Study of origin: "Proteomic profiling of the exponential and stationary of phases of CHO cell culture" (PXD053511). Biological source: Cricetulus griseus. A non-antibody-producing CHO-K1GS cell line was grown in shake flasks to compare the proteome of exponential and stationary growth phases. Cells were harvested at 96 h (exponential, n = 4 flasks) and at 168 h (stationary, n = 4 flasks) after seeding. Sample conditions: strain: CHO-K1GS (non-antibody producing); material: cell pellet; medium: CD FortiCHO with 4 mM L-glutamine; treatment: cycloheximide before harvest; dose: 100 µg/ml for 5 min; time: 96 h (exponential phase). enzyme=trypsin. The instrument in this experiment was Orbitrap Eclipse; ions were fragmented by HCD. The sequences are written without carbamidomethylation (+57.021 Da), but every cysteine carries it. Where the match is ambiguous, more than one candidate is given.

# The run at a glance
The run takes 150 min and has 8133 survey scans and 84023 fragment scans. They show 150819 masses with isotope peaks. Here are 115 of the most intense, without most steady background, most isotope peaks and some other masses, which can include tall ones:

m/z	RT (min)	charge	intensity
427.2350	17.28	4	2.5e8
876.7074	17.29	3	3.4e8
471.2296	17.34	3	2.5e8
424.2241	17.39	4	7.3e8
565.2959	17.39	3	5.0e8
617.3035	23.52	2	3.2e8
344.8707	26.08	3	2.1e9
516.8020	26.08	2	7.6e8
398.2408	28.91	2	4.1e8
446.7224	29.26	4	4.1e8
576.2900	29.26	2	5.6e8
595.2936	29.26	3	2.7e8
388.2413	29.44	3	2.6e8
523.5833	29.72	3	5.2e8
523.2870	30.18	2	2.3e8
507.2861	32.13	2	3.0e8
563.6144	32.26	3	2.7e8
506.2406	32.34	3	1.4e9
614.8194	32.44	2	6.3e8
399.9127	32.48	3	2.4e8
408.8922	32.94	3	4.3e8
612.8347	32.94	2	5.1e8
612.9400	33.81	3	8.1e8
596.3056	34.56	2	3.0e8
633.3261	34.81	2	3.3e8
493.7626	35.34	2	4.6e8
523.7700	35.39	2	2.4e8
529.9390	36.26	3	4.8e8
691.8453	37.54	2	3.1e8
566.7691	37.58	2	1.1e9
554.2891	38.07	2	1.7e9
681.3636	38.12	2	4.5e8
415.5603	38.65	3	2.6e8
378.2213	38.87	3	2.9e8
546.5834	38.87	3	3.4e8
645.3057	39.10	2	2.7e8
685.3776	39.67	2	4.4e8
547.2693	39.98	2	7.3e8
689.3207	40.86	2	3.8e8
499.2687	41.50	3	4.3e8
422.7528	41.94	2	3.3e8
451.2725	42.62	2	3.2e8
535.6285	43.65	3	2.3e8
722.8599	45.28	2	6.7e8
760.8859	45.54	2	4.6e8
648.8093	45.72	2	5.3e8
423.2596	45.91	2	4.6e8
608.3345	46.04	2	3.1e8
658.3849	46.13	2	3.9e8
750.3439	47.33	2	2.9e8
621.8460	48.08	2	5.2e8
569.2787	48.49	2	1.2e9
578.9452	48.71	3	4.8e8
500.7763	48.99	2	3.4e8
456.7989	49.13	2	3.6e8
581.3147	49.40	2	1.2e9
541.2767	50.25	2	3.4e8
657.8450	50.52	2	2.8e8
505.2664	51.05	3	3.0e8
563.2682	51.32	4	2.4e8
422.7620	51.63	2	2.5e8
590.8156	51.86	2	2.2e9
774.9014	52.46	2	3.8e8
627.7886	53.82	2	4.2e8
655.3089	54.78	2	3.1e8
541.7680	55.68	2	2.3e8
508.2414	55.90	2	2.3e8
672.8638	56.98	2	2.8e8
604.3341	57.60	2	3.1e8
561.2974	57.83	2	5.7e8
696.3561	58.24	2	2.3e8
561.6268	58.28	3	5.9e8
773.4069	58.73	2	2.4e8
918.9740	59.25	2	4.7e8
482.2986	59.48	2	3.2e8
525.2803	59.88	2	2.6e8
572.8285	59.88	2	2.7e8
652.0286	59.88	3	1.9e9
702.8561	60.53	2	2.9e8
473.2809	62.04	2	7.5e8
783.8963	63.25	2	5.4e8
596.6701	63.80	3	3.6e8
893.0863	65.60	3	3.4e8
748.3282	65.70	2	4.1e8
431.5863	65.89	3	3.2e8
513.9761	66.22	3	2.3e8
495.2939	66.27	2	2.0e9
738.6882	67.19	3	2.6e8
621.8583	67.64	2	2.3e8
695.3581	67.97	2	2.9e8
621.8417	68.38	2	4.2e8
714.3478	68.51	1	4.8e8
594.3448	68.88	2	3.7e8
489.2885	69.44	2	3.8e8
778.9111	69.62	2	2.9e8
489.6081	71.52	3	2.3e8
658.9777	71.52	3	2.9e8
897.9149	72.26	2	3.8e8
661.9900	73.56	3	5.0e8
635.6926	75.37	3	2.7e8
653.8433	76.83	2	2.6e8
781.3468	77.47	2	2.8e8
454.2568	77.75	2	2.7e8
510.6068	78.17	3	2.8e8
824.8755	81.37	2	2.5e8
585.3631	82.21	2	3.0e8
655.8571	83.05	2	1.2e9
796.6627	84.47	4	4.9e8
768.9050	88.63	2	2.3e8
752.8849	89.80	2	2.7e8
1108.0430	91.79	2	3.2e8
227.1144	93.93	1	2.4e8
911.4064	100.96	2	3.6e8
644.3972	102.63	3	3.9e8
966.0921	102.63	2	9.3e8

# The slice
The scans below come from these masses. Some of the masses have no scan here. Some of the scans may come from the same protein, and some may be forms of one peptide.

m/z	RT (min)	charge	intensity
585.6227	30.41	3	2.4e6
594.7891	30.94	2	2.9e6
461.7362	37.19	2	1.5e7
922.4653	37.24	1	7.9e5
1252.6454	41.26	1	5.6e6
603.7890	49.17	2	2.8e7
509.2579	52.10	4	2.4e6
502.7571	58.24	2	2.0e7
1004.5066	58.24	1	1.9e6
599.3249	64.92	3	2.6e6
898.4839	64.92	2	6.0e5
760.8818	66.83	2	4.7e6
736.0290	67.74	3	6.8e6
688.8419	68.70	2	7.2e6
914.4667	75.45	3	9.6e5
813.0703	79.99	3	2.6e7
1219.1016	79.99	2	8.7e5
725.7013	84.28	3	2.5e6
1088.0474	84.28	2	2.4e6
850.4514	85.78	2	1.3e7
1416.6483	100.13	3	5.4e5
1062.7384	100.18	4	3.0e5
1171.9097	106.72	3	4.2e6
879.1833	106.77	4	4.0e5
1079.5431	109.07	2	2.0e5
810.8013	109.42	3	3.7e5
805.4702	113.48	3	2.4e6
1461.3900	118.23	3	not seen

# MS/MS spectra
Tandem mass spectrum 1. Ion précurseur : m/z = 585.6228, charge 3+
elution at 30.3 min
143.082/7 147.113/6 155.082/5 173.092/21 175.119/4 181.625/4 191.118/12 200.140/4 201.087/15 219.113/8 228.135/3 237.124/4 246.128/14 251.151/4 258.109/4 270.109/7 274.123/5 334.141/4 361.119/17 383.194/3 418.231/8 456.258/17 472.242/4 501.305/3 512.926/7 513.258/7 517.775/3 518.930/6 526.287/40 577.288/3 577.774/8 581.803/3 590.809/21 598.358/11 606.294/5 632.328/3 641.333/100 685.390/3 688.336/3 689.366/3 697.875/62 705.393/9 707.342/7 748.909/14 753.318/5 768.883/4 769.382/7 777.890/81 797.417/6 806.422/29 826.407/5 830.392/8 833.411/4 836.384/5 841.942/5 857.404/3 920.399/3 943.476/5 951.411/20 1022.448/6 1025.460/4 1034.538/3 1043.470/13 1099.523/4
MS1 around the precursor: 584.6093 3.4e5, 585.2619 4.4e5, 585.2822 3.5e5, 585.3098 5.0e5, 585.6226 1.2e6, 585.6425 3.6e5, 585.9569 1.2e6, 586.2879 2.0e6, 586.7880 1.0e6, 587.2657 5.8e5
Leading candidate: AECLTEPVNREPPSR
Probability correct: 99%
Peak annotations:
- 175.119: y1
- 456.258: y4
- 526.287: y9^2+
- 590.809: y10^2+
- 641.333: y11^2+
- 697.875: y12^2+
- 777.890: y13^2+
- 518.930: y13^3+
- 201.087: b2
- 361.119: b3
- 1034.538: y9-NH3
- 517.775: y9-NH3^2+
- 581.803: y10-H2O^2+
- 632.328: y11-H2O^2+
- 689.366: y12-NH3^2+
- 768.883: y13-H2O^2+
- 769.382: y13-NH3^2+
- 833.411: y14-H2O^2+
- 173.092: a2
- 246.128: internal-CL-CO
- 274.123: internal-CL

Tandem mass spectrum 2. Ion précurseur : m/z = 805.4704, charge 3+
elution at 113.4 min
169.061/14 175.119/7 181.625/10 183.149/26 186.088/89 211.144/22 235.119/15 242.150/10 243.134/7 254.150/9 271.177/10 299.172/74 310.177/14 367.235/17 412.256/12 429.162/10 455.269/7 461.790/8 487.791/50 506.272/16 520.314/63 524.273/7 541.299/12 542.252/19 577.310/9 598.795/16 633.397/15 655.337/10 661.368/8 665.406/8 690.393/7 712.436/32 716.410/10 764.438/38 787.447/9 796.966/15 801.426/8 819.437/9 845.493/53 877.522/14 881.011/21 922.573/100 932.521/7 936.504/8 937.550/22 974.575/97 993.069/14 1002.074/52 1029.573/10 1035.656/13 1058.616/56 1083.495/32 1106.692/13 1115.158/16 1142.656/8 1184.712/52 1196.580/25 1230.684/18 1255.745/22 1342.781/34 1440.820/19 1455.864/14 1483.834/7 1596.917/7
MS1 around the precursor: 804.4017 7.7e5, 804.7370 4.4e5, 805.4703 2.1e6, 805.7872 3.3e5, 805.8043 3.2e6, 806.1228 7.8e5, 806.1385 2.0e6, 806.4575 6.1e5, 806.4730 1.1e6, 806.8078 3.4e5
Leading candidate: ANLLEIAPHLSAPLPIMLPIYK
Probability correct: 99%
Peak annotations:
- 310.177: y2
- 520.314: y4
- 633.397: y5
- 764.438: y6
- 877.522: y7
- 974.575: y8
- 487.791: y8^2+
- 1184.712: y10
- 1255.745: y11
- 1342.781: y12
- 1455.864: y13
- 796.966: y14^2+
- 845.493: y15^2+
- 881.011: y16^2+
- 937.550: y17^2+
- 1002.074: y18^2+
- 1058.616: y19^2+
- 1115.158: y20^2+
- 186.088: b2
- 299.172: b3
- 412.256: b4
- 541.299: b5
- 1230.684: b12
- 1440.820: b14
- 993.069: y18-H2O^2+
- 169.061: b2-NH3
- 524.273: b5-NH3
- 271.177: a3
- 183.149: internal-PL-CO
- 211.144: internal-PL
- 235.119: internal-PH
- 243.134: internal-LE
- 455.269: internal-LPIM
- 506.272: internal-PHLSA
- 665.406: internal-PLPIML
Apparently also in the isolation window: LQNPDLDSEALLALPLPQLVQK [z=3] - b2 242.150, y6 712.436, y8 922.573, y9 1035.656, b10 1083.495, y10 1106.692, b11 1196.580

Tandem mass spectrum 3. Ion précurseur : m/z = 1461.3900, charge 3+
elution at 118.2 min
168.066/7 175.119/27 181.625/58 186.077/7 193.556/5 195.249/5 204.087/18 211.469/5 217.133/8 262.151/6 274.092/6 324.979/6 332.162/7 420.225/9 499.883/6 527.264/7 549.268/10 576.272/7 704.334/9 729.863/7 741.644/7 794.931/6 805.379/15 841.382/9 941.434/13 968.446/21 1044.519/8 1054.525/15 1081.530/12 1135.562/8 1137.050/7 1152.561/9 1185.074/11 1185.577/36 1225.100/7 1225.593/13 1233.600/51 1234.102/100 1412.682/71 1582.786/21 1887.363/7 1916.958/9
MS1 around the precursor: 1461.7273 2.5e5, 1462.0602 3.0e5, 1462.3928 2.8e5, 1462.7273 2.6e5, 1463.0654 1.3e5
Leading candidate: unassigned

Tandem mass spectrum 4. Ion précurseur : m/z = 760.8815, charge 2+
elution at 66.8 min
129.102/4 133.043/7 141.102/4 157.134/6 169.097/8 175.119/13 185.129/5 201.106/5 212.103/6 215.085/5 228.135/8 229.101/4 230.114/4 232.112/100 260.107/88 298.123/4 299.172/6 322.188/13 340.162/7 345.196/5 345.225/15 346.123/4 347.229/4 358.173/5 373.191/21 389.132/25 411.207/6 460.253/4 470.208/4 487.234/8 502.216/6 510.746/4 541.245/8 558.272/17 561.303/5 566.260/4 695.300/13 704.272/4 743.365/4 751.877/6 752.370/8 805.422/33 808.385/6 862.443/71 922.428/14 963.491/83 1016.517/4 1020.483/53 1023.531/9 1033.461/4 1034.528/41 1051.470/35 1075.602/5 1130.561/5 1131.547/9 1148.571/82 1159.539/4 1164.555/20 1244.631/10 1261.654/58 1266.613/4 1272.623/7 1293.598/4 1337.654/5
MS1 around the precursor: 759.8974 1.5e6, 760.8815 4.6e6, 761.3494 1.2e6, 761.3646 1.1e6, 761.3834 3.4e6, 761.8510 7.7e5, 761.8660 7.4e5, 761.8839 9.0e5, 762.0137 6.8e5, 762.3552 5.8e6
Leading candidate: CVINATGPFTDAVR
Probability correct: 99%
Peak annotations:
- 175.119: y1
- 345.225: y3
- 460.253: y4
- 561.303: y5
- 805.422: y7
- 862.443: y8
- 963.491: y9
- 1034.528: y10
- 1148.571: y11
- 1261.654: y12
- 260.107: b2
- 373.191: b3
- 487.234: b4
- 558.272: b5
- 1016.517: y10-H2O
- 1130.561: y11-H2O
- 1131.547: y11-NH3
- 1244.631: y12-NH3
- 470.208: b4-NH3
- 541.245: b5-NH3
- 133.043: a1
- 232.112: a2
- 345.196: a3
- 751.877: precursor-H2O^2+
- 752.370: precursor-NH3^2+
- 228.135: internal-IN
- 299.172: internal-INA
Apparently also in the isolation window: AGTQIENIEEDFR [z=2] - b3 230.114, y2 322.188, b4 358.173, y4 566.260, y5 695.300, y6 808.385, y7 922.428, y8 1051.470, y9 1164.555

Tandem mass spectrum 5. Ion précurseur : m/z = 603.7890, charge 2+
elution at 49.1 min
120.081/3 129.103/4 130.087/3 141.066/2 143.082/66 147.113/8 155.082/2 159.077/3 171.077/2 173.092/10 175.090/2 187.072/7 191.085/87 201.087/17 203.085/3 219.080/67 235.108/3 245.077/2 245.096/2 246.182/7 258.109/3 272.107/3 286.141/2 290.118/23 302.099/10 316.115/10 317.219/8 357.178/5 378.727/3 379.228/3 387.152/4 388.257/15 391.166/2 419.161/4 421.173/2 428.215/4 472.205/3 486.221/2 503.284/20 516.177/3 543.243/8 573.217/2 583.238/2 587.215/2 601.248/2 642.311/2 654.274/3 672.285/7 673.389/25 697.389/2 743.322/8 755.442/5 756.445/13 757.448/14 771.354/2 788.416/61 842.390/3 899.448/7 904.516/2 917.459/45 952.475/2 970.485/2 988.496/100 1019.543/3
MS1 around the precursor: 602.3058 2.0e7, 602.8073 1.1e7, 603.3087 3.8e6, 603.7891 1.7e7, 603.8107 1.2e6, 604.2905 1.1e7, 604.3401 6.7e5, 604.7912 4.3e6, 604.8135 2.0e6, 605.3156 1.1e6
Leading candidate: SMAEDAVDAAVK
Probability correct: 99%
Peak annotations:
- 147.113: y1
- 246.182: y2
- 317.219: y3
- 388.257: y4
- 503.284: y5
- 673.389: y7
- 788.416: y8
- 917.459: y9
- 988.496: y10
- 219.080: b2
- 290.118: b3
- 419.161: b4
- 129.103: y1-H2O
- 130.087: y1-NH3
- 899.448: y9-H2O
- 970.485: y10-H2O
- 272.107: b3-H2O
- 516.177: b5-H2O
- 587.215: b6-H2O
- 191.085: a2
- 391.166: a4
- 143.082: internal-AA
- 159.077: internal-DA-CO
- 173.092: internal-AE-CO
- 175.090: internal-MA-CO
- 187.072: internal-DA
- 201.087: internal-AE
- 203.085: internal-MA
- 245.077: internal-ED
- 258.109: internal-DAA
- 286.141: internal-DAV
- 316.115: internal-AED
- 357.178: internal-AVDA
- 387.152: internal-AEDA

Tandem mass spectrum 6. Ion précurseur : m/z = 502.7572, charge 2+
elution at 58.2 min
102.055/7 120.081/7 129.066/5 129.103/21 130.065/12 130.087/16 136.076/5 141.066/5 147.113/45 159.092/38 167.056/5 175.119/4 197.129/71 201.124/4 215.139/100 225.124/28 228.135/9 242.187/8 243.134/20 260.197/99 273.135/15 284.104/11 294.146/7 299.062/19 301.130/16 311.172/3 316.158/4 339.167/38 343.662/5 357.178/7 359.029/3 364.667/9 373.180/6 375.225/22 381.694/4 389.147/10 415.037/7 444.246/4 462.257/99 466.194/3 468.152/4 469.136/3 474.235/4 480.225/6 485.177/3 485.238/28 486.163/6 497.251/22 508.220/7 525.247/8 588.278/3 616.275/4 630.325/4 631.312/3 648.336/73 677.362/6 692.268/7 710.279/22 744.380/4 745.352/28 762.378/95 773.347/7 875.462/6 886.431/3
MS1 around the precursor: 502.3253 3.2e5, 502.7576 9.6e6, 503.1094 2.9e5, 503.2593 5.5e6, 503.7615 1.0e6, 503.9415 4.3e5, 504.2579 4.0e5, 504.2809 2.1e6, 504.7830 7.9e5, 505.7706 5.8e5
Leading candidate: ELNWSDIK
Probability correct: 99%
Peak annotations:
- 147.113: y1
- 260.197: y2
- 375.225: y3
- 462.257: y4
- 648.336: y5
- 762.378: y6
- 381.694: y6^2+
- 875.462: y7
- 243.134: b2
- 357.178: b3
- 129.103: y1-H2O
- 130.087: y1-NH3
- 242.187: y2-H2O
- 444.246: y4-H2O
- 630.325: y5-H2O
- 631.312: y5-NH3
- 316.158: y5-NH3^2+
- 745.352: y6-NH3
- 373.180: y6-NH3^2+
- 225.124: b2-H2O
- 339.167: b3-H2O
- 525.247: b4-H2O
- 102.055: a1
- 215.139: a2
- 228.135: internal-LN
- 273.135: internal-NW-CO
- 301.130: internal-NW
- 389.147: internal-WSD
- 159.092: W immonium

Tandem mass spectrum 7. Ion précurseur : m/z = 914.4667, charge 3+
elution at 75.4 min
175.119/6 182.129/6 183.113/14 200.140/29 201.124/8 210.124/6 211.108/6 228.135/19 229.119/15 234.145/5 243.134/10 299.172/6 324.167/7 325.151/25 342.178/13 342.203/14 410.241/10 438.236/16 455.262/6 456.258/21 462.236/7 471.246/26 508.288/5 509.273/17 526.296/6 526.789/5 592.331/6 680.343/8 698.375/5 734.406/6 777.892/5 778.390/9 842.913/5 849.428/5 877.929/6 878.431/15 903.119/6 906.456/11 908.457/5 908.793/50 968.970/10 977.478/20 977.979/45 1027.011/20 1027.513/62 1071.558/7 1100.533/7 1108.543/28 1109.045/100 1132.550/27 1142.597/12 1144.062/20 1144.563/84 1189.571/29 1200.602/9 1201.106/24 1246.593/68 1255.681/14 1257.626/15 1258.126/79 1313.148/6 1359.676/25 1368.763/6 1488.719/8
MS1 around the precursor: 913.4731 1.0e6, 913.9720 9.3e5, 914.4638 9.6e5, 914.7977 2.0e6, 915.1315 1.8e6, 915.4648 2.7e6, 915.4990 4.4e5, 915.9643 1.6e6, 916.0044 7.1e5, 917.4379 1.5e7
Relative to scan 1, this peptide measures about 986.53 Da heavier. Shared peaks include scan 1's y1, y4 and y13^2+.
Leading candidate: QVNLAYVQAAECLTEPVNREPPSR
Probability correct: 90%
Peak annotations:
- 175.119: y1
- 456.258: y4
- 777.892: y13^2+
- 877.929: y15^2+
- 977.478: y17^2+
- 1027.011: y18^2+
- 1108.543: y19^2+
- 1144.062: y20^2+
- 1200.602: y21^2+
- 1257.626: y22^2+
- 228.135: b2
- 342.178: b3
- 455.262: b4
- 526.296: b5
- 968.970: y17-NH3^2+
- 210.124: b2-H2O
- 211.108: b2-NH3
- 324.167: b3-H2O
- 325.151: b3-NH3
- 438.236: b4-NH3
- 508.288: b5-H2O
- 509.273: b5-NH3
- 200.140: a2
- 908.457: precursor-H2O^3+
- 908.793: precursor-NH3^3+
- 299.172: internal-NLA
- 462.236: internal-NLAY
- 778.390: y13^2+ isotope
- 977.979: y17^2+ isotope
- 1201.106: y21^2+ isotope
Apparently also in the isolation window: DILELGGPEGDAASGTISK [z=2] - b2 229.119, y2 234.145, b3 342.203, b4 471.246, y6 592.331, b7 698.375, y8 734.406, y9 849.428, y10 906.456, y12 1132.550, y13 1189.571, y14 1246.593, y15 1359.676, y16 1488.719

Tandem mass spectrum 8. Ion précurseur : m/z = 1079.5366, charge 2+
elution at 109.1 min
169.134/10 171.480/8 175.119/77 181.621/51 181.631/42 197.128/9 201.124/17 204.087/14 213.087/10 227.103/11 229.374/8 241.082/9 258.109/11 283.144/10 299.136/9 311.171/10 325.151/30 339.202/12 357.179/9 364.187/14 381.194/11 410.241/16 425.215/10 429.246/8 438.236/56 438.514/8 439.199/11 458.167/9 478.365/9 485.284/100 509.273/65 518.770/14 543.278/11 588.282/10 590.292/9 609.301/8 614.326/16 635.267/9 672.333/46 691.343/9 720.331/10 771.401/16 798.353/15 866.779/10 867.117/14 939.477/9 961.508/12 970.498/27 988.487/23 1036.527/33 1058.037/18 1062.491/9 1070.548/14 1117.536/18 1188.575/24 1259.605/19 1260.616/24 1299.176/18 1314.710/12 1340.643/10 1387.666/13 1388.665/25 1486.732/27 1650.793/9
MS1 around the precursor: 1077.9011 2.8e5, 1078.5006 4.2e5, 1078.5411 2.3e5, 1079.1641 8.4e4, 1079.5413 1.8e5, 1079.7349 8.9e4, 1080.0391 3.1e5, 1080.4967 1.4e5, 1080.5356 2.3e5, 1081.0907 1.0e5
Leading candidate: [-17.0265]-QVNLAYVQAAECLTEPVNR
Probability correct: 99%
Peak annotations:
- 175.119: y1
- 485.284: y4
- 614.326: y5
- 988.487: y8
- 1117.536: y9
- 1188.575: y10
- 1259.605: y11
- 1387.666: y12
- 1486.732: y13
- 325.151: b3
- 438.236: b4
- 509.273: b5
- 672.333: b6
- 771.401: b7
- 970.498: b9
- 410.241: a4
- 169.134: internal-PV-CO
- 197.128: internal-PV
- 227.103: internal-EP
- 1260.616: y11 isotope
Apparently also in the isolation window: NPVNYFAEVEQM[+15.9949]AFDPSNMPPGIEPSPDK [z=3] - b3 311.171, b4 425.215, y5 543.278, b5 588.282, y9 939.477, y10 1036.527

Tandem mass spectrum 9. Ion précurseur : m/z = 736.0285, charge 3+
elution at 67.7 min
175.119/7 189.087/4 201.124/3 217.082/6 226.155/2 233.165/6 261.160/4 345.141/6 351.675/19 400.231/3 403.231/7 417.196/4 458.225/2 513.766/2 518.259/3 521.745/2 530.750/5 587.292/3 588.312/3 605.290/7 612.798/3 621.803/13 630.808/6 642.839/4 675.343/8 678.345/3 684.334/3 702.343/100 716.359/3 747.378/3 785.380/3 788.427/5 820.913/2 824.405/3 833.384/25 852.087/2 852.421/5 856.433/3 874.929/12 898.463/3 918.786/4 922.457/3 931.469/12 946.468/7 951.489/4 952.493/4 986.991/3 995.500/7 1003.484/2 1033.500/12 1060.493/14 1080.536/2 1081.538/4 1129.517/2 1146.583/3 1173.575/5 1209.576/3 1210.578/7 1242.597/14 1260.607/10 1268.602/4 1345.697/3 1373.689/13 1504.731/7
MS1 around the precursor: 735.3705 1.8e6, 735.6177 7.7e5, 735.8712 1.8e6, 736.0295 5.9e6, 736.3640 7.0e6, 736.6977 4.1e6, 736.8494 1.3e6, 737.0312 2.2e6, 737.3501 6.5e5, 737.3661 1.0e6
Leading candidate: SEQLTDRTEISLMPSDIDR
Probability correct: 99%
Peak annotations:
- 175.119: y1
- 403.231: y3
- 518.259: y4
- 605.290: y5
- 702.343: y6
- 351.675: y6^2+
- 833.384: y7
- 417.196: y7^2+
- 946.468: y8
- 1033.500: y9
- 1146.583: y10
- 824.405: y14^2+
- 874.929: y15^2+
- 931.469: y16^2+
- 995.500: y17^2+
- 217.082: b2
- 345.141: b3
- 458.225: b4
- 1060.493: b9
- 530.750: b9^2+
- 1173.575: b10
- 587.292: b10^2+
- 1260.607: b11
- 630.808: b11^2+
- 1373.689: b12
- 1504.731: b13
- 684.334: y6-H2O
- 986.991: y17-NH3^2+
- 521.745: b9-H2O^2+
- 1242.597: b11-H2O
- 621.803: b11-H2O^2+
- 678.345: b12-H2O^2+
- 189.087: a2
- 1345.697: a12
- 201.124: internal-IS
Apparently also in the isolation window: FLEEYLSSTPQR [z=2] - b2 261.160, y3 400.231, y5 588.312, y6 675.343, y7 788.427, y8 951.489, y9 1080.536, y10 1209.576

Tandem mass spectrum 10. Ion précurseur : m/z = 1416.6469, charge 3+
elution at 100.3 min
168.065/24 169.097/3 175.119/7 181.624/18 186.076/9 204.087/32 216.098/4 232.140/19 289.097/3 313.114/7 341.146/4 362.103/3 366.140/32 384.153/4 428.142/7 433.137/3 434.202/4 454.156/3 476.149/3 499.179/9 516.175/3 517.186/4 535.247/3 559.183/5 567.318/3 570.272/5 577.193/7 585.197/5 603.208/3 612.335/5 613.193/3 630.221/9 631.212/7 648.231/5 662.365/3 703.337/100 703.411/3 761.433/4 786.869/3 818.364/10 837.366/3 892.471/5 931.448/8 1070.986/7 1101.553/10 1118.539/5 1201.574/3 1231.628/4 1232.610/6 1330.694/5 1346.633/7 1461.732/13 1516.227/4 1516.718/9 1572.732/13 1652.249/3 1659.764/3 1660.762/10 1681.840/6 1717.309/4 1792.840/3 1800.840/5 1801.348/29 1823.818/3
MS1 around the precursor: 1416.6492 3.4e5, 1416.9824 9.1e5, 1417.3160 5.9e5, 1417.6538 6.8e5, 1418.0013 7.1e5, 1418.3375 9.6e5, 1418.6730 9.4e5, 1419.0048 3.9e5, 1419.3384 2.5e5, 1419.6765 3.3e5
Leading candidate: MDDNTAPAICQPSAGVHIVMPGYYSPENMGLLDPATSDGR
Probability correct: 90%
Peak annotations:
- 175.119: y1
- 232.140: y2
- 434.202: y4
- 535.247: y5
- 703.337: y7
- 818.364: y8
- 931.448: y9
- 1101.553: y11
- 1346.633: y13
- 1572.732: y15
- 786.869: y15^2+
- 1659.764: y16
- 1516.227: y29^2+
- 1800.840: y34^2+
- 362.103: b3
- 476.149: b4
- 577.193: b5
- 648.231: b6
- 559.183: b5-H2O
- 630.221: b6-H2O
- 169.097: internal-AP
- 216.098: internal-NT
- 289.097: internal-CQ
- 341.146: internal-PEN
- 384.153: internal-GYY
- 570.272: internal-PAICQ
- 1516.718: y29^2+ isotope

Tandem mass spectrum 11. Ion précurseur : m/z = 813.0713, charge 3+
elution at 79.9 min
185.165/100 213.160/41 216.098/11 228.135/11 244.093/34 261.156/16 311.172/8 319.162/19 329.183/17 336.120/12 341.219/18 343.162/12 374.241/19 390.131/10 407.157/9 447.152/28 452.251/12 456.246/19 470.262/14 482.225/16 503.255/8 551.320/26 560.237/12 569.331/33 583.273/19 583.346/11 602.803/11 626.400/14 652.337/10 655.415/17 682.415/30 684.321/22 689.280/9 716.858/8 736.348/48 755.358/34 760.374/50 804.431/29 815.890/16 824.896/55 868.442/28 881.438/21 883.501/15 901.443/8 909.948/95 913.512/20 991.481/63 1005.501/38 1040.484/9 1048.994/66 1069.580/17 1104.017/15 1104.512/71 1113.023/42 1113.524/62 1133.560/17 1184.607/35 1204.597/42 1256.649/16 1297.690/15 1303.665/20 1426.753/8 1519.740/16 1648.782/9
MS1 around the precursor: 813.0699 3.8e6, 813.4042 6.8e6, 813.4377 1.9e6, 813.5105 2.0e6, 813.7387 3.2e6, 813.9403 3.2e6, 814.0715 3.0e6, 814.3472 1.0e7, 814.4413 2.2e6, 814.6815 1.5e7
Leading candidate: LVQDYGLESEVAQHLATTYGDK
Probability correct: 99%
Peak annotations:
- 319.162: y3
- 482.225: y4
- 583.273: y5
- 684.321: y6
- 755.358: y7
- 868.442: y8
- 503.255: y9^2+
- 1133.560: y10
- 1204.597: y11
- 602.803: y11^2+
- 1303.665: y12
- 652.337: y12^2+
- 716.858: y13^2+
- 1519.740: y14
- 760.374: y14^2+
- 1648.782: y15
- 824.896: y15^2+
- 881.438: y16^2+
- 909.948: y17^2+
- 991.481: y18^2+
- 1048.994: y19^2+
- 1113.023: y20^2+
- 213.160: b2
- 341.219: b3
- 456.246: b4
- 815.890: y15-H2O^2+
- 1040.484: y19-NH3^2+
- 1104.017: y20-H2O^2+
- 1104.512: y20-NH3^2+
- 185.165: a2
- 216.098: internal-QD-CO
- 228.135: internal-VQ
- 244.093: internal-QD
- 336.120: internal-DYG
- 343.162: internal-VQD
- 407.157: internal-QDY
- 1113.524: y20^2+ isotope
Apparently also in the isolation window: TVGIDDLTGEPLIQR [z=2] - y5 626.400, y8 913.512, y11 1256.649, y13 1426.753

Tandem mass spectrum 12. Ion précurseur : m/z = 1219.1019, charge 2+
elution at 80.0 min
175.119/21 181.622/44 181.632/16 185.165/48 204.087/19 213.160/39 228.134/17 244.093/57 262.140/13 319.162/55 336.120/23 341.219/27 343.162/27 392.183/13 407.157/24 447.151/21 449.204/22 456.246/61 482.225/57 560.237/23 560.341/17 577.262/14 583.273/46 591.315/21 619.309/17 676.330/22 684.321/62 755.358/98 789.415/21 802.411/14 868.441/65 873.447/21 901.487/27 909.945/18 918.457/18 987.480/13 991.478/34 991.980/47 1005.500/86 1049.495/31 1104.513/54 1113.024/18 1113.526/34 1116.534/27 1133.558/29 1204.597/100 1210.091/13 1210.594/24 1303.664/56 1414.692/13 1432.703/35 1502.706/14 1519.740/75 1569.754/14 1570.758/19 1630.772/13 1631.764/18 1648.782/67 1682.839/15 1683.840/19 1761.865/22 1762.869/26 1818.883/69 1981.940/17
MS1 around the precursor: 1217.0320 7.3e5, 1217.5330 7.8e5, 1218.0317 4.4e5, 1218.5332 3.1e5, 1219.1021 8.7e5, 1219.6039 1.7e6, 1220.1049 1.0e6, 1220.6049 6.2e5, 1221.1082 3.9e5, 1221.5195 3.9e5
Same neutral mass as scan 11, at another charge and at about the same time. Shared peaks include scan 11's y10, y11, y12, y14, y15, y17^2+, y18^2+ and y20^2+.
Leading candidate: LVQDYGLESEVAQHLATTYGDK
Probability correct: 99%
Peak annotations:
- 262.140: y2
- 319.162: y3
- 482.225: y4
- 583.273: y5
- 684.321: y6
- 755.358: y7
- 868.441: y8
- 1133.558: y10
- 1204.597: y11
- 1303.664: y12
- 1519.740: y14
- 1648.782: y15
- 1761.865: y16
- 1818.883: y17
- 909.945: y17^2+
- 1981.940: y18
- 991.478: y18^2+
- 1113.024: y20^2+
- 213.160: b2
- 341.219: b3
- 456.246: b4
- 619.309: b5
- 676.330: b6
- 789.415: b7
- 918.457: b8
- 1432.703: b13
- 1569.754: b14
- 1682.839: b15
- 1502.706: y14-NH3
- 1630.772: y15-H2O
- 1631.764: y15-NH3
- 1104.513: y20-NH3^2+
- 987.480: b9-H2O
- 1414.692: b13-H2O
- 185.165: a2
- 591.315: a5
- 1210.091: precursor-H2O^2+
- 1210.594: precursor-NH3^2+
- 228.134: internal-VQ
- 244.093: internal-QD
- 336.120: internal-DYG
- 343.162: internal-VQD
- 407.157: internal-QDY
- 449.204: internal-DYGL
- 991.980: y18^2+ isotope
- 1113.526: y20^2+ isotope
- 1570.758: b14 isotope
- 1683.840: b15 isotope
- 1762.869: y16 isotope

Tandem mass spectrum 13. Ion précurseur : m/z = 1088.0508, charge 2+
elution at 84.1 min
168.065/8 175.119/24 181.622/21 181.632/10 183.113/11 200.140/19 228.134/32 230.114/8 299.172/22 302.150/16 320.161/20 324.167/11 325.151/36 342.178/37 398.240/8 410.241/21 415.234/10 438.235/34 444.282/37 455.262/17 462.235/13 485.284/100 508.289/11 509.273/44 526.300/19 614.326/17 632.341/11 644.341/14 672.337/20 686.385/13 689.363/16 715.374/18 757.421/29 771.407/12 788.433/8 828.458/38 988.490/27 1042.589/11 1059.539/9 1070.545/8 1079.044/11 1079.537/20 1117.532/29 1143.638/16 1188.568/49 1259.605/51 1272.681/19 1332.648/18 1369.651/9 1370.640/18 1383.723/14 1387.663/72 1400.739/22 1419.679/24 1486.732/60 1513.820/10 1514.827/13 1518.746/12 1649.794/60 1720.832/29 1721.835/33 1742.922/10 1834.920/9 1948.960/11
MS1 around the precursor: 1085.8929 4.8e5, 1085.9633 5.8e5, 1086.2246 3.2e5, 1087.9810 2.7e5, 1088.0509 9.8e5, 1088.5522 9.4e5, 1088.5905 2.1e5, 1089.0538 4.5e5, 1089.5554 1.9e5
Against scan 8, this peptide measures about 17.03 Da heavier. The peaks in common include that scan's y4, y5, y8, y9, y10, y11, y12 and y13. Moved by the same mass: that scan's b3 to 342.178, b4 to 455.262, b5 to 526.300, b6 to 689.363, b7 to 788.433.
Leading candidate: QVNLAYVQAAECLTEPVNR
Probability correct: 99%
Peak annotations:
- 175.119: y1
- 485.284: y4
- 614.326: y5
- 715.374: y6
- 828.458: y7
- 988.490: y8
- 1117.532: y9
- 1188.568: y10
- 1259.605: y11
- 1387.663: y12
- 1486.732: y13
- 1649.794: y14
- 1720.832: y15
- 228.134: b2
- 342.178: b3
- 455.262: b4
- 526.300: b5
- 689.363: b6
- 788.433: b7
- 1369.651: y12-H2O
- 1370.640: y12-NH3
- 324.167: b3-H2O
- 325.151: b3-NH3
- 438.235: b4-NH3
- 508.289: b5-H2O
- 509.273: b5-NH3
- 672.337: b6-NH3
- 771.407: b7-NH3
- 200.140: a2
- 1079.044: precursor-H2O^2+
- 1079.537: precursor-NH3^2+
- 299.172: internal-NLA
- 398.240: internal-VNLA
- 462.235: internal-NLAY
- 1721.835: y15 isotope

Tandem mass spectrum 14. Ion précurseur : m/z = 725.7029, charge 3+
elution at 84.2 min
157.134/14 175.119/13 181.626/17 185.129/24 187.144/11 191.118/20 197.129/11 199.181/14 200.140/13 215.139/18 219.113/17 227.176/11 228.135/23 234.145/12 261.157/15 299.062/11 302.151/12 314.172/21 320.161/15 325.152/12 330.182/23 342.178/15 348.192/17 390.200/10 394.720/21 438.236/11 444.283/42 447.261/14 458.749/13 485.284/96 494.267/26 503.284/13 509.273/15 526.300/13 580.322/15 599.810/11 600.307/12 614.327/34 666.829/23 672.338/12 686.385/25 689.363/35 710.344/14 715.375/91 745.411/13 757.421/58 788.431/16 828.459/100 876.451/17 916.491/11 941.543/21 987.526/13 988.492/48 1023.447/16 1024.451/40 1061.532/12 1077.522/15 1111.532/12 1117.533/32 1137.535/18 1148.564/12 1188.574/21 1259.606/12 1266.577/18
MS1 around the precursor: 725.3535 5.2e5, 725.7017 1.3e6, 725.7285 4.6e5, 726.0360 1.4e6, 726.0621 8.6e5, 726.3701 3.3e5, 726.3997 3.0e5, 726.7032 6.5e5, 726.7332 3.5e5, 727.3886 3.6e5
The same neutral mass as scan 13, at another charge and at about the same time. Recurring here: that scan's y4, y5, y6, y7, y8, y9, y10 and y11.
Leading candidate: QVNLAYVQAAECLTEPVNR
Probability correct: 99%
Peak annotations:
- 175.119: y1
- 485.284: y4
- 614.327: y5
- 715.375: y6
- 828.459: y7
- 988.492: y8
- 1117.533: y9
- 1188.574: y10
- 1259.606: y11
- 228.135: b2
- 342.178: b3
- 526.300: b5
- 689.363: b6
- 788.431: b7
- 916.491: b8
- 987.526: b9
- 325.152: b3-NH3
- 438.236: b4-NH3
- 509.273: b5-NH3
- 672.338: b6-NH3
- 200.140: a2
- 157.134: internal-LA-CO
- 185.129: internal-LA
- 187.144: internal-LT-CO
- 197.129: internal-PV
- 215.139: internal-LT
- 348.192: internal-LAY
- 447.261: internal-LAYV

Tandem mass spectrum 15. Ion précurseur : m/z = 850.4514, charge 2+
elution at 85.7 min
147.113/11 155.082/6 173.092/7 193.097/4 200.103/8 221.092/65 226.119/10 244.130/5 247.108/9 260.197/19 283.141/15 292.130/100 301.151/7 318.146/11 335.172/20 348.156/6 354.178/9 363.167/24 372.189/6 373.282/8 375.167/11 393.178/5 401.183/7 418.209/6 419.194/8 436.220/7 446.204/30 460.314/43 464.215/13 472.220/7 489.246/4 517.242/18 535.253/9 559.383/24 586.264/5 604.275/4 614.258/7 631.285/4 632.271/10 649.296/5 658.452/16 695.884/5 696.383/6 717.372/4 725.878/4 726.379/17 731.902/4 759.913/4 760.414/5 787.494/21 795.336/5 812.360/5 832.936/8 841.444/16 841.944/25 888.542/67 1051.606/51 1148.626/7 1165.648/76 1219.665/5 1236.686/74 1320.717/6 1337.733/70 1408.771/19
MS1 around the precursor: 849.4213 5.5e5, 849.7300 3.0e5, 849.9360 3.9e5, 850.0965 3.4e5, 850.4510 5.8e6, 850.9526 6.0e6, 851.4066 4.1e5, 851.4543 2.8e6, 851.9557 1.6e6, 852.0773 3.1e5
Leading candidate: YGAATANYTEVVSLLK
Probability correct: 99%
Peak annotations:
- 147.113: y1
- 260.197: y2
- 373.282: y3
- 460.314: y4
- 559.383: y5
- 658.452: y6
- 787.494: y7
- 888.542: y8
- 1051.606: y9
- 1165.648: y10
- 1236.686: y11
- 1337.733: y12
- 1408.771: y13
- 221.092: b2
- 292.130: b3
- 363.167: b4
- 464.215: b5
- 535.253: b6
- 649.296: b7
- 812.360: b8
- 1148.626: y10-NH3
- 1219.665: y11-NH3
- 1320.717: y12-NH3
- 695.884: y13-H2O^2+
- 696.383: y13-NH3^2+
- 759.913: y15-H2O^2+
- 446.204: b5-H2O
- 517.242: b6-H2O
- 631.285: b7-H2O
- 632.271: b7-NH3
- 795.336: b8-NH3
- 193.097: a2
- 335.172: a4
- 436.220: a5
- 841.444: precursor-H2O^2+
- 841.944: precursor-NH3^2+
- 155.082: internal-AT-H2O
- 173.092: internal-AT
- 200.103: internal-GAA
- 226.119: internal-AAT-H2O
- 244.130: internal-AAT
- 301.151: internal-GAAT
- 760.414: y15-H2O^2+ isotope

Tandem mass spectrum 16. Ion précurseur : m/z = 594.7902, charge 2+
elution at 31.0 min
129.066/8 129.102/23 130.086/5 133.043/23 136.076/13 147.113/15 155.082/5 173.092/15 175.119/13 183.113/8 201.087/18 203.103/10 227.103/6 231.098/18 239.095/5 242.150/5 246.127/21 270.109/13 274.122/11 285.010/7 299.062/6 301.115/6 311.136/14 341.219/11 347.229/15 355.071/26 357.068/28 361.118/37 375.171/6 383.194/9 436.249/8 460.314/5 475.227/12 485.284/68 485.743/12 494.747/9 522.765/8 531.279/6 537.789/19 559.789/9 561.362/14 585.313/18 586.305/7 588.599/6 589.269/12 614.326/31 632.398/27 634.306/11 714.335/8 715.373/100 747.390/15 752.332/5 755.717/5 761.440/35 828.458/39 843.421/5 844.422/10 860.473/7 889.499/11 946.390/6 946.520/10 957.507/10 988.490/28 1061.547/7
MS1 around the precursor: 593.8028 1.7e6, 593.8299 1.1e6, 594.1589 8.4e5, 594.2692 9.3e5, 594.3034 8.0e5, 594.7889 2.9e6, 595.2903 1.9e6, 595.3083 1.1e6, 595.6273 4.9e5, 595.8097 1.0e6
Compared with scan 1, this peptide measures about 566.28 Da lighter. Shared peaks include that scan's b2, b3 and y1. Moved by the same mass, divided by the ion's charge: scan 1's y13^2+ to 494.747 (y8^2+ here).
Leading candidate: AECLTEPVNR
Probability correct: 99%
Peak annotations:
- 175.119: y1
- 485.284: y4
- 614.326: y5
- 715.373: y6
- 828.458: y7
- 988.490: y8
- 494.747: y8^2+
- 201.087: b2
- 361.118: b3
- 485.743: y8-H2O^2+
- 173.092: a2
- 375.171: internal-CLT
- 133.043: C(cam) immonium

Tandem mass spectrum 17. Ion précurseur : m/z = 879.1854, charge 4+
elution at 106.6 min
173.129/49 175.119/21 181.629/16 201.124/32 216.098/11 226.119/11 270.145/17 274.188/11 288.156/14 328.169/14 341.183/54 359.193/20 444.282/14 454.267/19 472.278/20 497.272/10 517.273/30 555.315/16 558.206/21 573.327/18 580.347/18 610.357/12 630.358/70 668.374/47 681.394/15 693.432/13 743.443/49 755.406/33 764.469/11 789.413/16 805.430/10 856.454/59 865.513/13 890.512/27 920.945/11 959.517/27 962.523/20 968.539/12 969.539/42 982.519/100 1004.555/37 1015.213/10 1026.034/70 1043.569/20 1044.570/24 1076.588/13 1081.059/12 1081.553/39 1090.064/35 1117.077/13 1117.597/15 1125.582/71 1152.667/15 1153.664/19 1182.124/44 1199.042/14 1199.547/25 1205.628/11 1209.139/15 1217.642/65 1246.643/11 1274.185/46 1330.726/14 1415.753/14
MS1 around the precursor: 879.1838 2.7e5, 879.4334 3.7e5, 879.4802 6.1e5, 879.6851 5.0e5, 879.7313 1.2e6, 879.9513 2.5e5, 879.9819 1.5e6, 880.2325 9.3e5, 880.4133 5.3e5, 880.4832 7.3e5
Leading candidate: MTIAGTTDSPTDITSHPIPSEEDINFILNEVR
Probability correct: 90%
Peak annotations:
- 175.119: y1
- 274.188: y2
- 517.273: y4
- 630.358: y5
- 743.443: y6
- 890.512: y7
- 1004.555: y8
- 1199.042: b23^2+
- 328.169: b3-H2O
- 1199.547: b23^2+ isotope
Apparently also in the isolation window: SLSALTGPQLLALAQSPAGSHVFDAILTSPSVTHK [z=4] - b2 201.124, b3 288.156, b4 359.193, b5 472.278, b6 573.327, y6 668.374, y7 755.406, y8 856.454, b10 968.539, y9 969.539, b12 1152.667, y11 1153.664, y13 1415.753

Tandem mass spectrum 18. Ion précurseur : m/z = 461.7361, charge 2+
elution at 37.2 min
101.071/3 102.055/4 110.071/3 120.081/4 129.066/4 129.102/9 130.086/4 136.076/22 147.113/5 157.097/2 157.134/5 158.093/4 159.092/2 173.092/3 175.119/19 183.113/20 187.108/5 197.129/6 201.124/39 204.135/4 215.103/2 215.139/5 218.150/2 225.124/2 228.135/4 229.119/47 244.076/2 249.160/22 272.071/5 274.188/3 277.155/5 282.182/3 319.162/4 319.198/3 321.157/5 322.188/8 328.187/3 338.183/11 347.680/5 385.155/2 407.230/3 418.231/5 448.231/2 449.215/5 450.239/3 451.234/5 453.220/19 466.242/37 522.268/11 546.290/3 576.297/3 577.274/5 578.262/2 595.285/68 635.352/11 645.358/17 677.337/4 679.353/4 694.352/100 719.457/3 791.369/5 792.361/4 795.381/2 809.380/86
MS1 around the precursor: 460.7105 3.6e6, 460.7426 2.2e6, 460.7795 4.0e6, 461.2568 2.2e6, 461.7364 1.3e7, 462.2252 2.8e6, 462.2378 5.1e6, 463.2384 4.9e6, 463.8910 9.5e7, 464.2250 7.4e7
Leading candidate: LDVEQYR
Probability correct: 99%
Peak annotations:
- 175.119: y1
- 338.183: y2
- 466.242: y3
- 595.285: y4
- 694.352: y5
- 347.680: y5^2+
- 809.380: y6
- 229.119: b2
- 328.187: b3
- 158.093: y1-NH3
- 321.157: y2-NH3
- 448.231: y3-H2O
- 449.215: y3-NH3
- 577.274: y4-H2O
- 578.262: y4-NH3
- 791.369: y6-H2O
- 792.361: y6-NH3
- 201.124: a2
- 453.220: precursor-NH3^2+
- 187.108: internal-DV-CO
- 215.103: internal-DV
- 101.071: Q immonium
- 102.055: E immonium
- 136.076: Y immonium
Apparently also in the isolation window: YIVQVDGK [z=2] - y1 147.113, y2 204.135, b2 277.155, y3 319.162, y4 418.231, y5 546.290, y6 645.358

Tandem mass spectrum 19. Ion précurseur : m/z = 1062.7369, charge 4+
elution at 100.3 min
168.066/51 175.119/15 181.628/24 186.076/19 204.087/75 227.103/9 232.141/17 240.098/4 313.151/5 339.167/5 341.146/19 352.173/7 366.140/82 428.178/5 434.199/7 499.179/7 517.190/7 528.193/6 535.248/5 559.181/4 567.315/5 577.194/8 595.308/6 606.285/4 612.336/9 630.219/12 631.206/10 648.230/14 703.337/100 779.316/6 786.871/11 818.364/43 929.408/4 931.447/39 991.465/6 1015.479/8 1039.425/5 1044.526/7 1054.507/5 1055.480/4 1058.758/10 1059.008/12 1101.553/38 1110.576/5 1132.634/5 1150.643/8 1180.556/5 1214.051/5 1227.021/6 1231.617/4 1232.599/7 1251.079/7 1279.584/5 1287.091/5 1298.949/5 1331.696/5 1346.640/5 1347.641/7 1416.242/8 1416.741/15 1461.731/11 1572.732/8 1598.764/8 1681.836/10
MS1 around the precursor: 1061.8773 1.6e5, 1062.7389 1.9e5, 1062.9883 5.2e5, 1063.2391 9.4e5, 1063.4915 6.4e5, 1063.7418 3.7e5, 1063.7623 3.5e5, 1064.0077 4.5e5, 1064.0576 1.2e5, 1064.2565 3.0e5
Same neutral mass as scan 10, in a different charge state and at about the same time. Recurring here: that scan's y5, y7, y8, y9, y11, y13, y15 and y15^2+.
Leading candidate: MDDNTAPAICQPSAGVHIVMPGYYSPENMGLLDPATSDGR
Probability correct: 90%
Peak annotations:
- 175.119: y1
- 232.141: y2
- 434.199: y4
- 535.248: y5
- 606.285: y6
- 703.337: y7
- 352.173: y7^2+
- 818.364: y8
- 931.447: y9
- 1044.526: y10
- 1101.553: y11
- 1232.599: y12
- 1346.640: y13
- 1572.732: y15
- 786.871: y15^2+
- 577.194: b5
- 648.230: b6
- 929.408: b9
- 559.181: b5-H2O
- 630.219: b6-H2O
- 631.206: b6-NH3
- 227.103: internal-PE
- 313.151: internal-QPS
- 341.146: internal-PEN
- 428.178: internal-SPEN
- 1347.641: y13 isotope

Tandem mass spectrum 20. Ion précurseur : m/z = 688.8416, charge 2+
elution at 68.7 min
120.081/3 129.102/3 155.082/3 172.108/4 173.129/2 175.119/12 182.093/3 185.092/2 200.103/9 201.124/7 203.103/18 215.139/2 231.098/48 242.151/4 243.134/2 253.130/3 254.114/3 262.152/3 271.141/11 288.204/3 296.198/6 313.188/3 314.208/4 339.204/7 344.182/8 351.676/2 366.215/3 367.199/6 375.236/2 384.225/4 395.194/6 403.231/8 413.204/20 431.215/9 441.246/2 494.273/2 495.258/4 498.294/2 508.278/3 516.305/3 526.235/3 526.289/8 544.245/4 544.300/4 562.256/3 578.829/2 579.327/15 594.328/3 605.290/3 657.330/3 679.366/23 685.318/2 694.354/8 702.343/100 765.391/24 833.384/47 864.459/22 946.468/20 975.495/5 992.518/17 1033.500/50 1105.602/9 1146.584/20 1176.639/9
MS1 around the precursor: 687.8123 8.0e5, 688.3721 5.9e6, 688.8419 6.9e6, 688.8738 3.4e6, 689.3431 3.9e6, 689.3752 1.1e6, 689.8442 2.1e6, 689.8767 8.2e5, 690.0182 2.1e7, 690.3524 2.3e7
Against scan 9, the neutral mass is about 829.40 Da lighter. Shared peaks include that scan's y3, y5, y6, y6^2+, y7, y8, y9 and y10. Shifted by that mass: that scan's b9 to 231.098 (b2 here), b10 to 344.182 (b3 here), b11 to 431.215 (b4 here), b12 to 544.300 (b5 here).
Leading candidate: TEISLMPSDIDR
Probability correct: 99%
Peak annotations:
- 175.119: y1
- 403.231: y3
- 605.290: y5
- 702.343: y6
- 351.676: y6^2+
- 833.384: y7
- 946.468: y8
- 1033.500: y9
- 1146.584: y10
- 231.098: b2
- 344.182: b3
- 431.215: b4
- 544.300: b5
- 685.318: y6-NH3
- 413.204: b4-H2O
- 526.289: b5-H2O
- 657.330: b6-H2O
- 203.103: a2
- 516.305: a5
- 173.129: internal-IS-CO
- 185.092: internal-PS
- 201.124: internal-IS
- 215.139: internal-EI-CO
- 243.134: internal-EI
- 296.198: internal-ISL-H2O
- 314.208: internal-ISL
Apparently also in the isolation window: QAALQVADGFISR [z=2] - b2 200.103, y2 262.152, b3 271.141, y3 375.236, b4 384.225, y5 579.327, y6 694.354, y7 765.391, y8 864.459, y9 992.518, y10 1105.602, y11 1176.639

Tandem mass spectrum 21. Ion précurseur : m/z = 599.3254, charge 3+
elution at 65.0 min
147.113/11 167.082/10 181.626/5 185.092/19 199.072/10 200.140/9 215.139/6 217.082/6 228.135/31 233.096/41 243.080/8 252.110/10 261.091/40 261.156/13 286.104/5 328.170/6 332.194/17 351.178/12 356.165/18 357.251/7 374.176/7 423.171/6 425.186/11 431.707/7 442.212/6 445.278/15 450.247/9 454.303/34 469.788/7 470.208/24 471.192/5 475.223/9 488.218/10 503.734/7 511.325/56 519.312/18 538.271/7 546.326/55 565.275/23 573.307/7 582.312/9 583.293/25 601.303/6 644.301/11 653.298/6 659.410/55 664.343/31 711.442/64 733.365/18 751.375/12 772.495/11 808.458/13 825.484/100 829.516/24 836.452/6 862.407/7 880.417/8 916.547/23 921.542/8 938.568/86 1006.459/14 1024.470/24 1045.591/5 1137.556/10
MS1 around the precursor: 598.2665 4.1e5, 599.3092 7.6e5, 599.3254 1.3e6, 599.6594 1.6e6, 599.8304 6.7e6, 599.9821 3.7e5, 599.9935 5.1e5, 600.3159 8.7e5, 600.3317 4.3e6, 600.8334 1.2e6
Leading candidate: NHVVDVSESGLITIAGGK
Probability correct: 99%
Peak annotations:
- 147.113: y1
- 261.156: y3
- 332.194: y4
- 445.278: y5
- 546.326: y6
- 659.410: y7
- 772.495: y8
- 829.516: y9
- 916.547: y10
- 1045.591: y11
- 252.110: b2
- 351.178: b3
- 450.247: b4
- 565.275: b5
- 664.343: b6
- 751.375: b7
- 880.417: b8
- 1024.470: b10
- 1137.556: b11
- 733.365: b7-H2O
- 862.407: b8-H2O
- 431.707: b8-H2O^2+
- 475.223: b9-H2O^2+
- 1006.459: b10-H2O
- 503.734: b10-H2O^2+
Apparently also in the isolation window: EMLNISGPPLK [z=2] - b2 261.091, y3 357.251, b3 374.176, y4 454.303, b4 488.218, y5 511.325, b5 601.303, y7 711.442, y8 825.484, y9 938.568

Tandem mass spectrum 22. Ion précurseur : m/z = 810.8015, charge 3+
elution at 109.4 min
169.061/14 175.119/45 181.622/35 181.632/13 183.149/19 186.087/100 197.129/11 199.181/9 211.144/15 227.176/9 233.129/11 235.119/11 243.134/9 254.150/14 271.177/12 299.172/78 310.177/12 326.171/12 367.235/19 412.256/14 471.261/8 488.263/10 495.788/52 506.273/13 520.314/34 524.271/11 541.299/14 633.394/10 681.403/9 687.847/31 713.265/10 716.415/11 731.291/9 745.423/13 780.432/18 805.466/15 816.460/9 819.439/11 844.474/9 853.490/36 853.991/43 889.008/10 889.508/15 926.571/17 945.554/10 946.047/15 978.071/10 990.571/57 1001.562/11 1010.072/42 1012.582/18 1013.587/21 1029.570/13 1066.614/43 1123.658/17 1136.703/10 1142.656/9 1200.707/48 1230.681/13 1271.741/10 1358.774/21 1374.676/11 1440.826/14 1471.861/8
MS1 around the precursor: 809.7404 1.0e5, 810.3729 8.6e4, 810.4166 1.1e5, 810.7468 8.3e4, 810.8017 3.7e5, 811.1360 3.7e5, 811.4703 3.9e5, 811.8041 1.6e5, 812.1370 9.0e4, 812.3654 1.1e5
Relative to scan 2, the neutral mass is about 15.99 Da heavier. The peaks in common include scan 2's b3, b4, b5, b12, b14, y2, y4 and y5. Moved by the same mass, divided by the ion's charge: scan 2's y6 to 780.432, y8 to 990.571, y8^2+ to 495.788, y10 to 1200.707, y11 to 1271.741.
Leading candidate: ANLLEIAPHLSAPLPIM[+15.9949]LPIYK
Probability correct: 99%
Peak annotations:
- 310.177: y2
- 520.314: y4
- 633.394: y5
- 780.432: y6
- 990.571: y8
- 495.788: y8^2+
- 1200.707: y10
- 1271.741: y11
- 1358.774: y12
- 1471.861: y13
- 853.490: y15^2+
- 889.008: y16^2+
- 945.554: y17^2+
- 1010.072: y18^2+
- 1066.614: y19^2+
- 186.087: b2
- 299.172: b3
- 412.256: b4
- 541.299: b5
- 1230.681: b12
- 1440.826: b14
- 926.571: y8-CH4SO
- 1136.703: y10-CH4SO
- 978.071: y18-CH4SO^2+
- 1001.562: y18-NH3^2+
- 169.061: b2-NH3
- 524.271: b5-NH3
- 471.261: b9-H2O^2+
- 271.177: a3
- 183.149: internal-PL-CO
- 199.181: internal-LL-CO
- 211.144: internal-PL
- 227.176: internal-LL
- 235.119: internal-PH
- 243.134: internal-LE
- 506.273: internal-PHLSA
- 681.403: internal-PLPIM[+15.9949]L
- 853.991: y15^2+ isotope
- 889.508: y16^2+ isotope

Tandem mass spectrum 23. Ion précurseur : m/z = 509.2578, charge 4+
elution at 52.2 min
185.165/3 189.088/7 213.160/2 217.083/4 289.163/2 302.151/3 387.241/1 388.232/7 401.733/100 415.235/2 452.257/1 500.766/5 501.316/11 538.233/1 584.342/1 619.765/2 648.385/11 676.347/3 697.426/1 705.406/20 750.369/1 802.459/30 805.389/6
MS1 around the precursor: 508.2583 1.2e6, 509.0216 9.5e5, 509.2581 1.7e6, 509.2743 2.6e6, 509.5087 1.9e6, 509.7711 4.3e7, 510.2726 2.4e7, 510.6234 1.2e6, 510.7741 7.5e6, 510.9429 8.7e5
Leading candidate: DKLVGAIVYYDGQHNDAR
Probability correct: 60%
Peak annotations:
- 538.233: y9^2+
- 619.765: y10^2+
- 584.342: b6
- 697.426: b7
Apparently also in the isolation window: DTPGFIVNR [z=2] - b2 217.083, y2 289.163, y3 388.232, y4 501.316, y5 648.385, y6 705.406, y7 802.459

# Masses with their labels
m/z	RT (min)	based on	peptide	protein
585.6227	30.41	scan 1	AECLTEPVNREPPSR	Gpd2
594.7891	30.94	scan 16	AECLTEPVNR	Gpd2
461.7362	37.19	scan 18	LDVEQYR	Gpd2
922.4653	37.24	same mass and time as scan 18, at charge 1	LDVEQYR	Gpd2
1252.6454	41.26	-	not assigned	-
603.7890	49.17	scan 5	SMAEDAVDAAVK	Gpd2
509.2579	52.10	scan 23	DKLVGAIVYYDGQHNDAR (uncertain)	Gpd2, if the peptide is right
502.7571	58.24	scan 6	ELNWSDIK	Gpd2
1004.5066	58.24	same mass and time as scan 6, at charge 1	ELNWSDIK	Gpd2
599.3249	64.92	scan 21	NHVVDVSESGLITIAGGK	Gpd2
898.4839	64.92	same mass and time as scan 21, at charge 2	NHVVDVSESGLITIAGGK	Gpd2
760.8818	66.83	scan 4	CVINATGPFTDAVR	Gpd2
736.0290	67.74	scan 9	SEQLTDRTEISLMPSDIDR	Gpd2
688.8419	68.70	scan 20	TEISLMPSDIDR	Gpd2
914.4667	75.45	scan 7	QVNLAYVQAAECLTEPVNREPPSR	Gpd2
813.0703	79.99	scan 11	LVQDYGLESEVAQHLATTYGDK	Gpd2
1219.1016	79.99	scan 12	LVQDYGLESEVAQHLATTYGDK	Gpd2
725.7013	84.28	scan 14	QVNLAYVQAAECLTEPVNR	Gpd2
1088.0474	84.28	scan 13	QVNLAYVQAAECLTEPVNR	Gpd2
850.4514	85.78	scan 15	YGAATANYTEVVSLLK	Gpd2
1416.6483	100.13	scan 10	MDDNTAPAICQPSAGVHIVMPGYYSPENMGLLDPATSDGR	Gpd2
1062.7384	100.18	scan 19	MDDNTAPAICQPSAGVHIVMPGYYSPENMGLLDPATSDGR	Gpd2
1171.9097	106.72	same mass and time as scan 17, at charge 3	MTIAGTTDSPTDITSHPIPSEEDINFILNEVR	Gpd2
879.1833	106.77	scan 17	MTIAGTTDSPTDITSHPIPSEEDINFILNEVR	Gpd2
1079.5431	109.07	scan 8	[-17.0265]-QVNLAYVQAAECLTEPVNR	Gpd2
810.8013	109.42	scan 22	ANLLEIAPHLSAPLPIM[+15.9949]LPIYK	Gpd2
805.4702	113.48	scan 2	ANLLEIAPHLSAPLPIMLPIYK	Gpd2
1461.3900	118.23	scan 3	not assigned	-

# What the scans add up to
- Scans 1, 2, 4, 5, 6, 7, 8, 9, 10, 11, 12, 13, 14, 15, 16, 17, 18, 19, 20, 21 and 22: 16 peptides of Glycerol-3-phosphate dehydrogenase (Gpd2, G3HT22). These scans cover residues 34-57, 129-135, 145-166, 239-254, 285-298, 300-339, 349-380, 419-436, 442-453, 483-504, 580-587 and 609-627 of its 727 residues. Scan 23 may belong here too.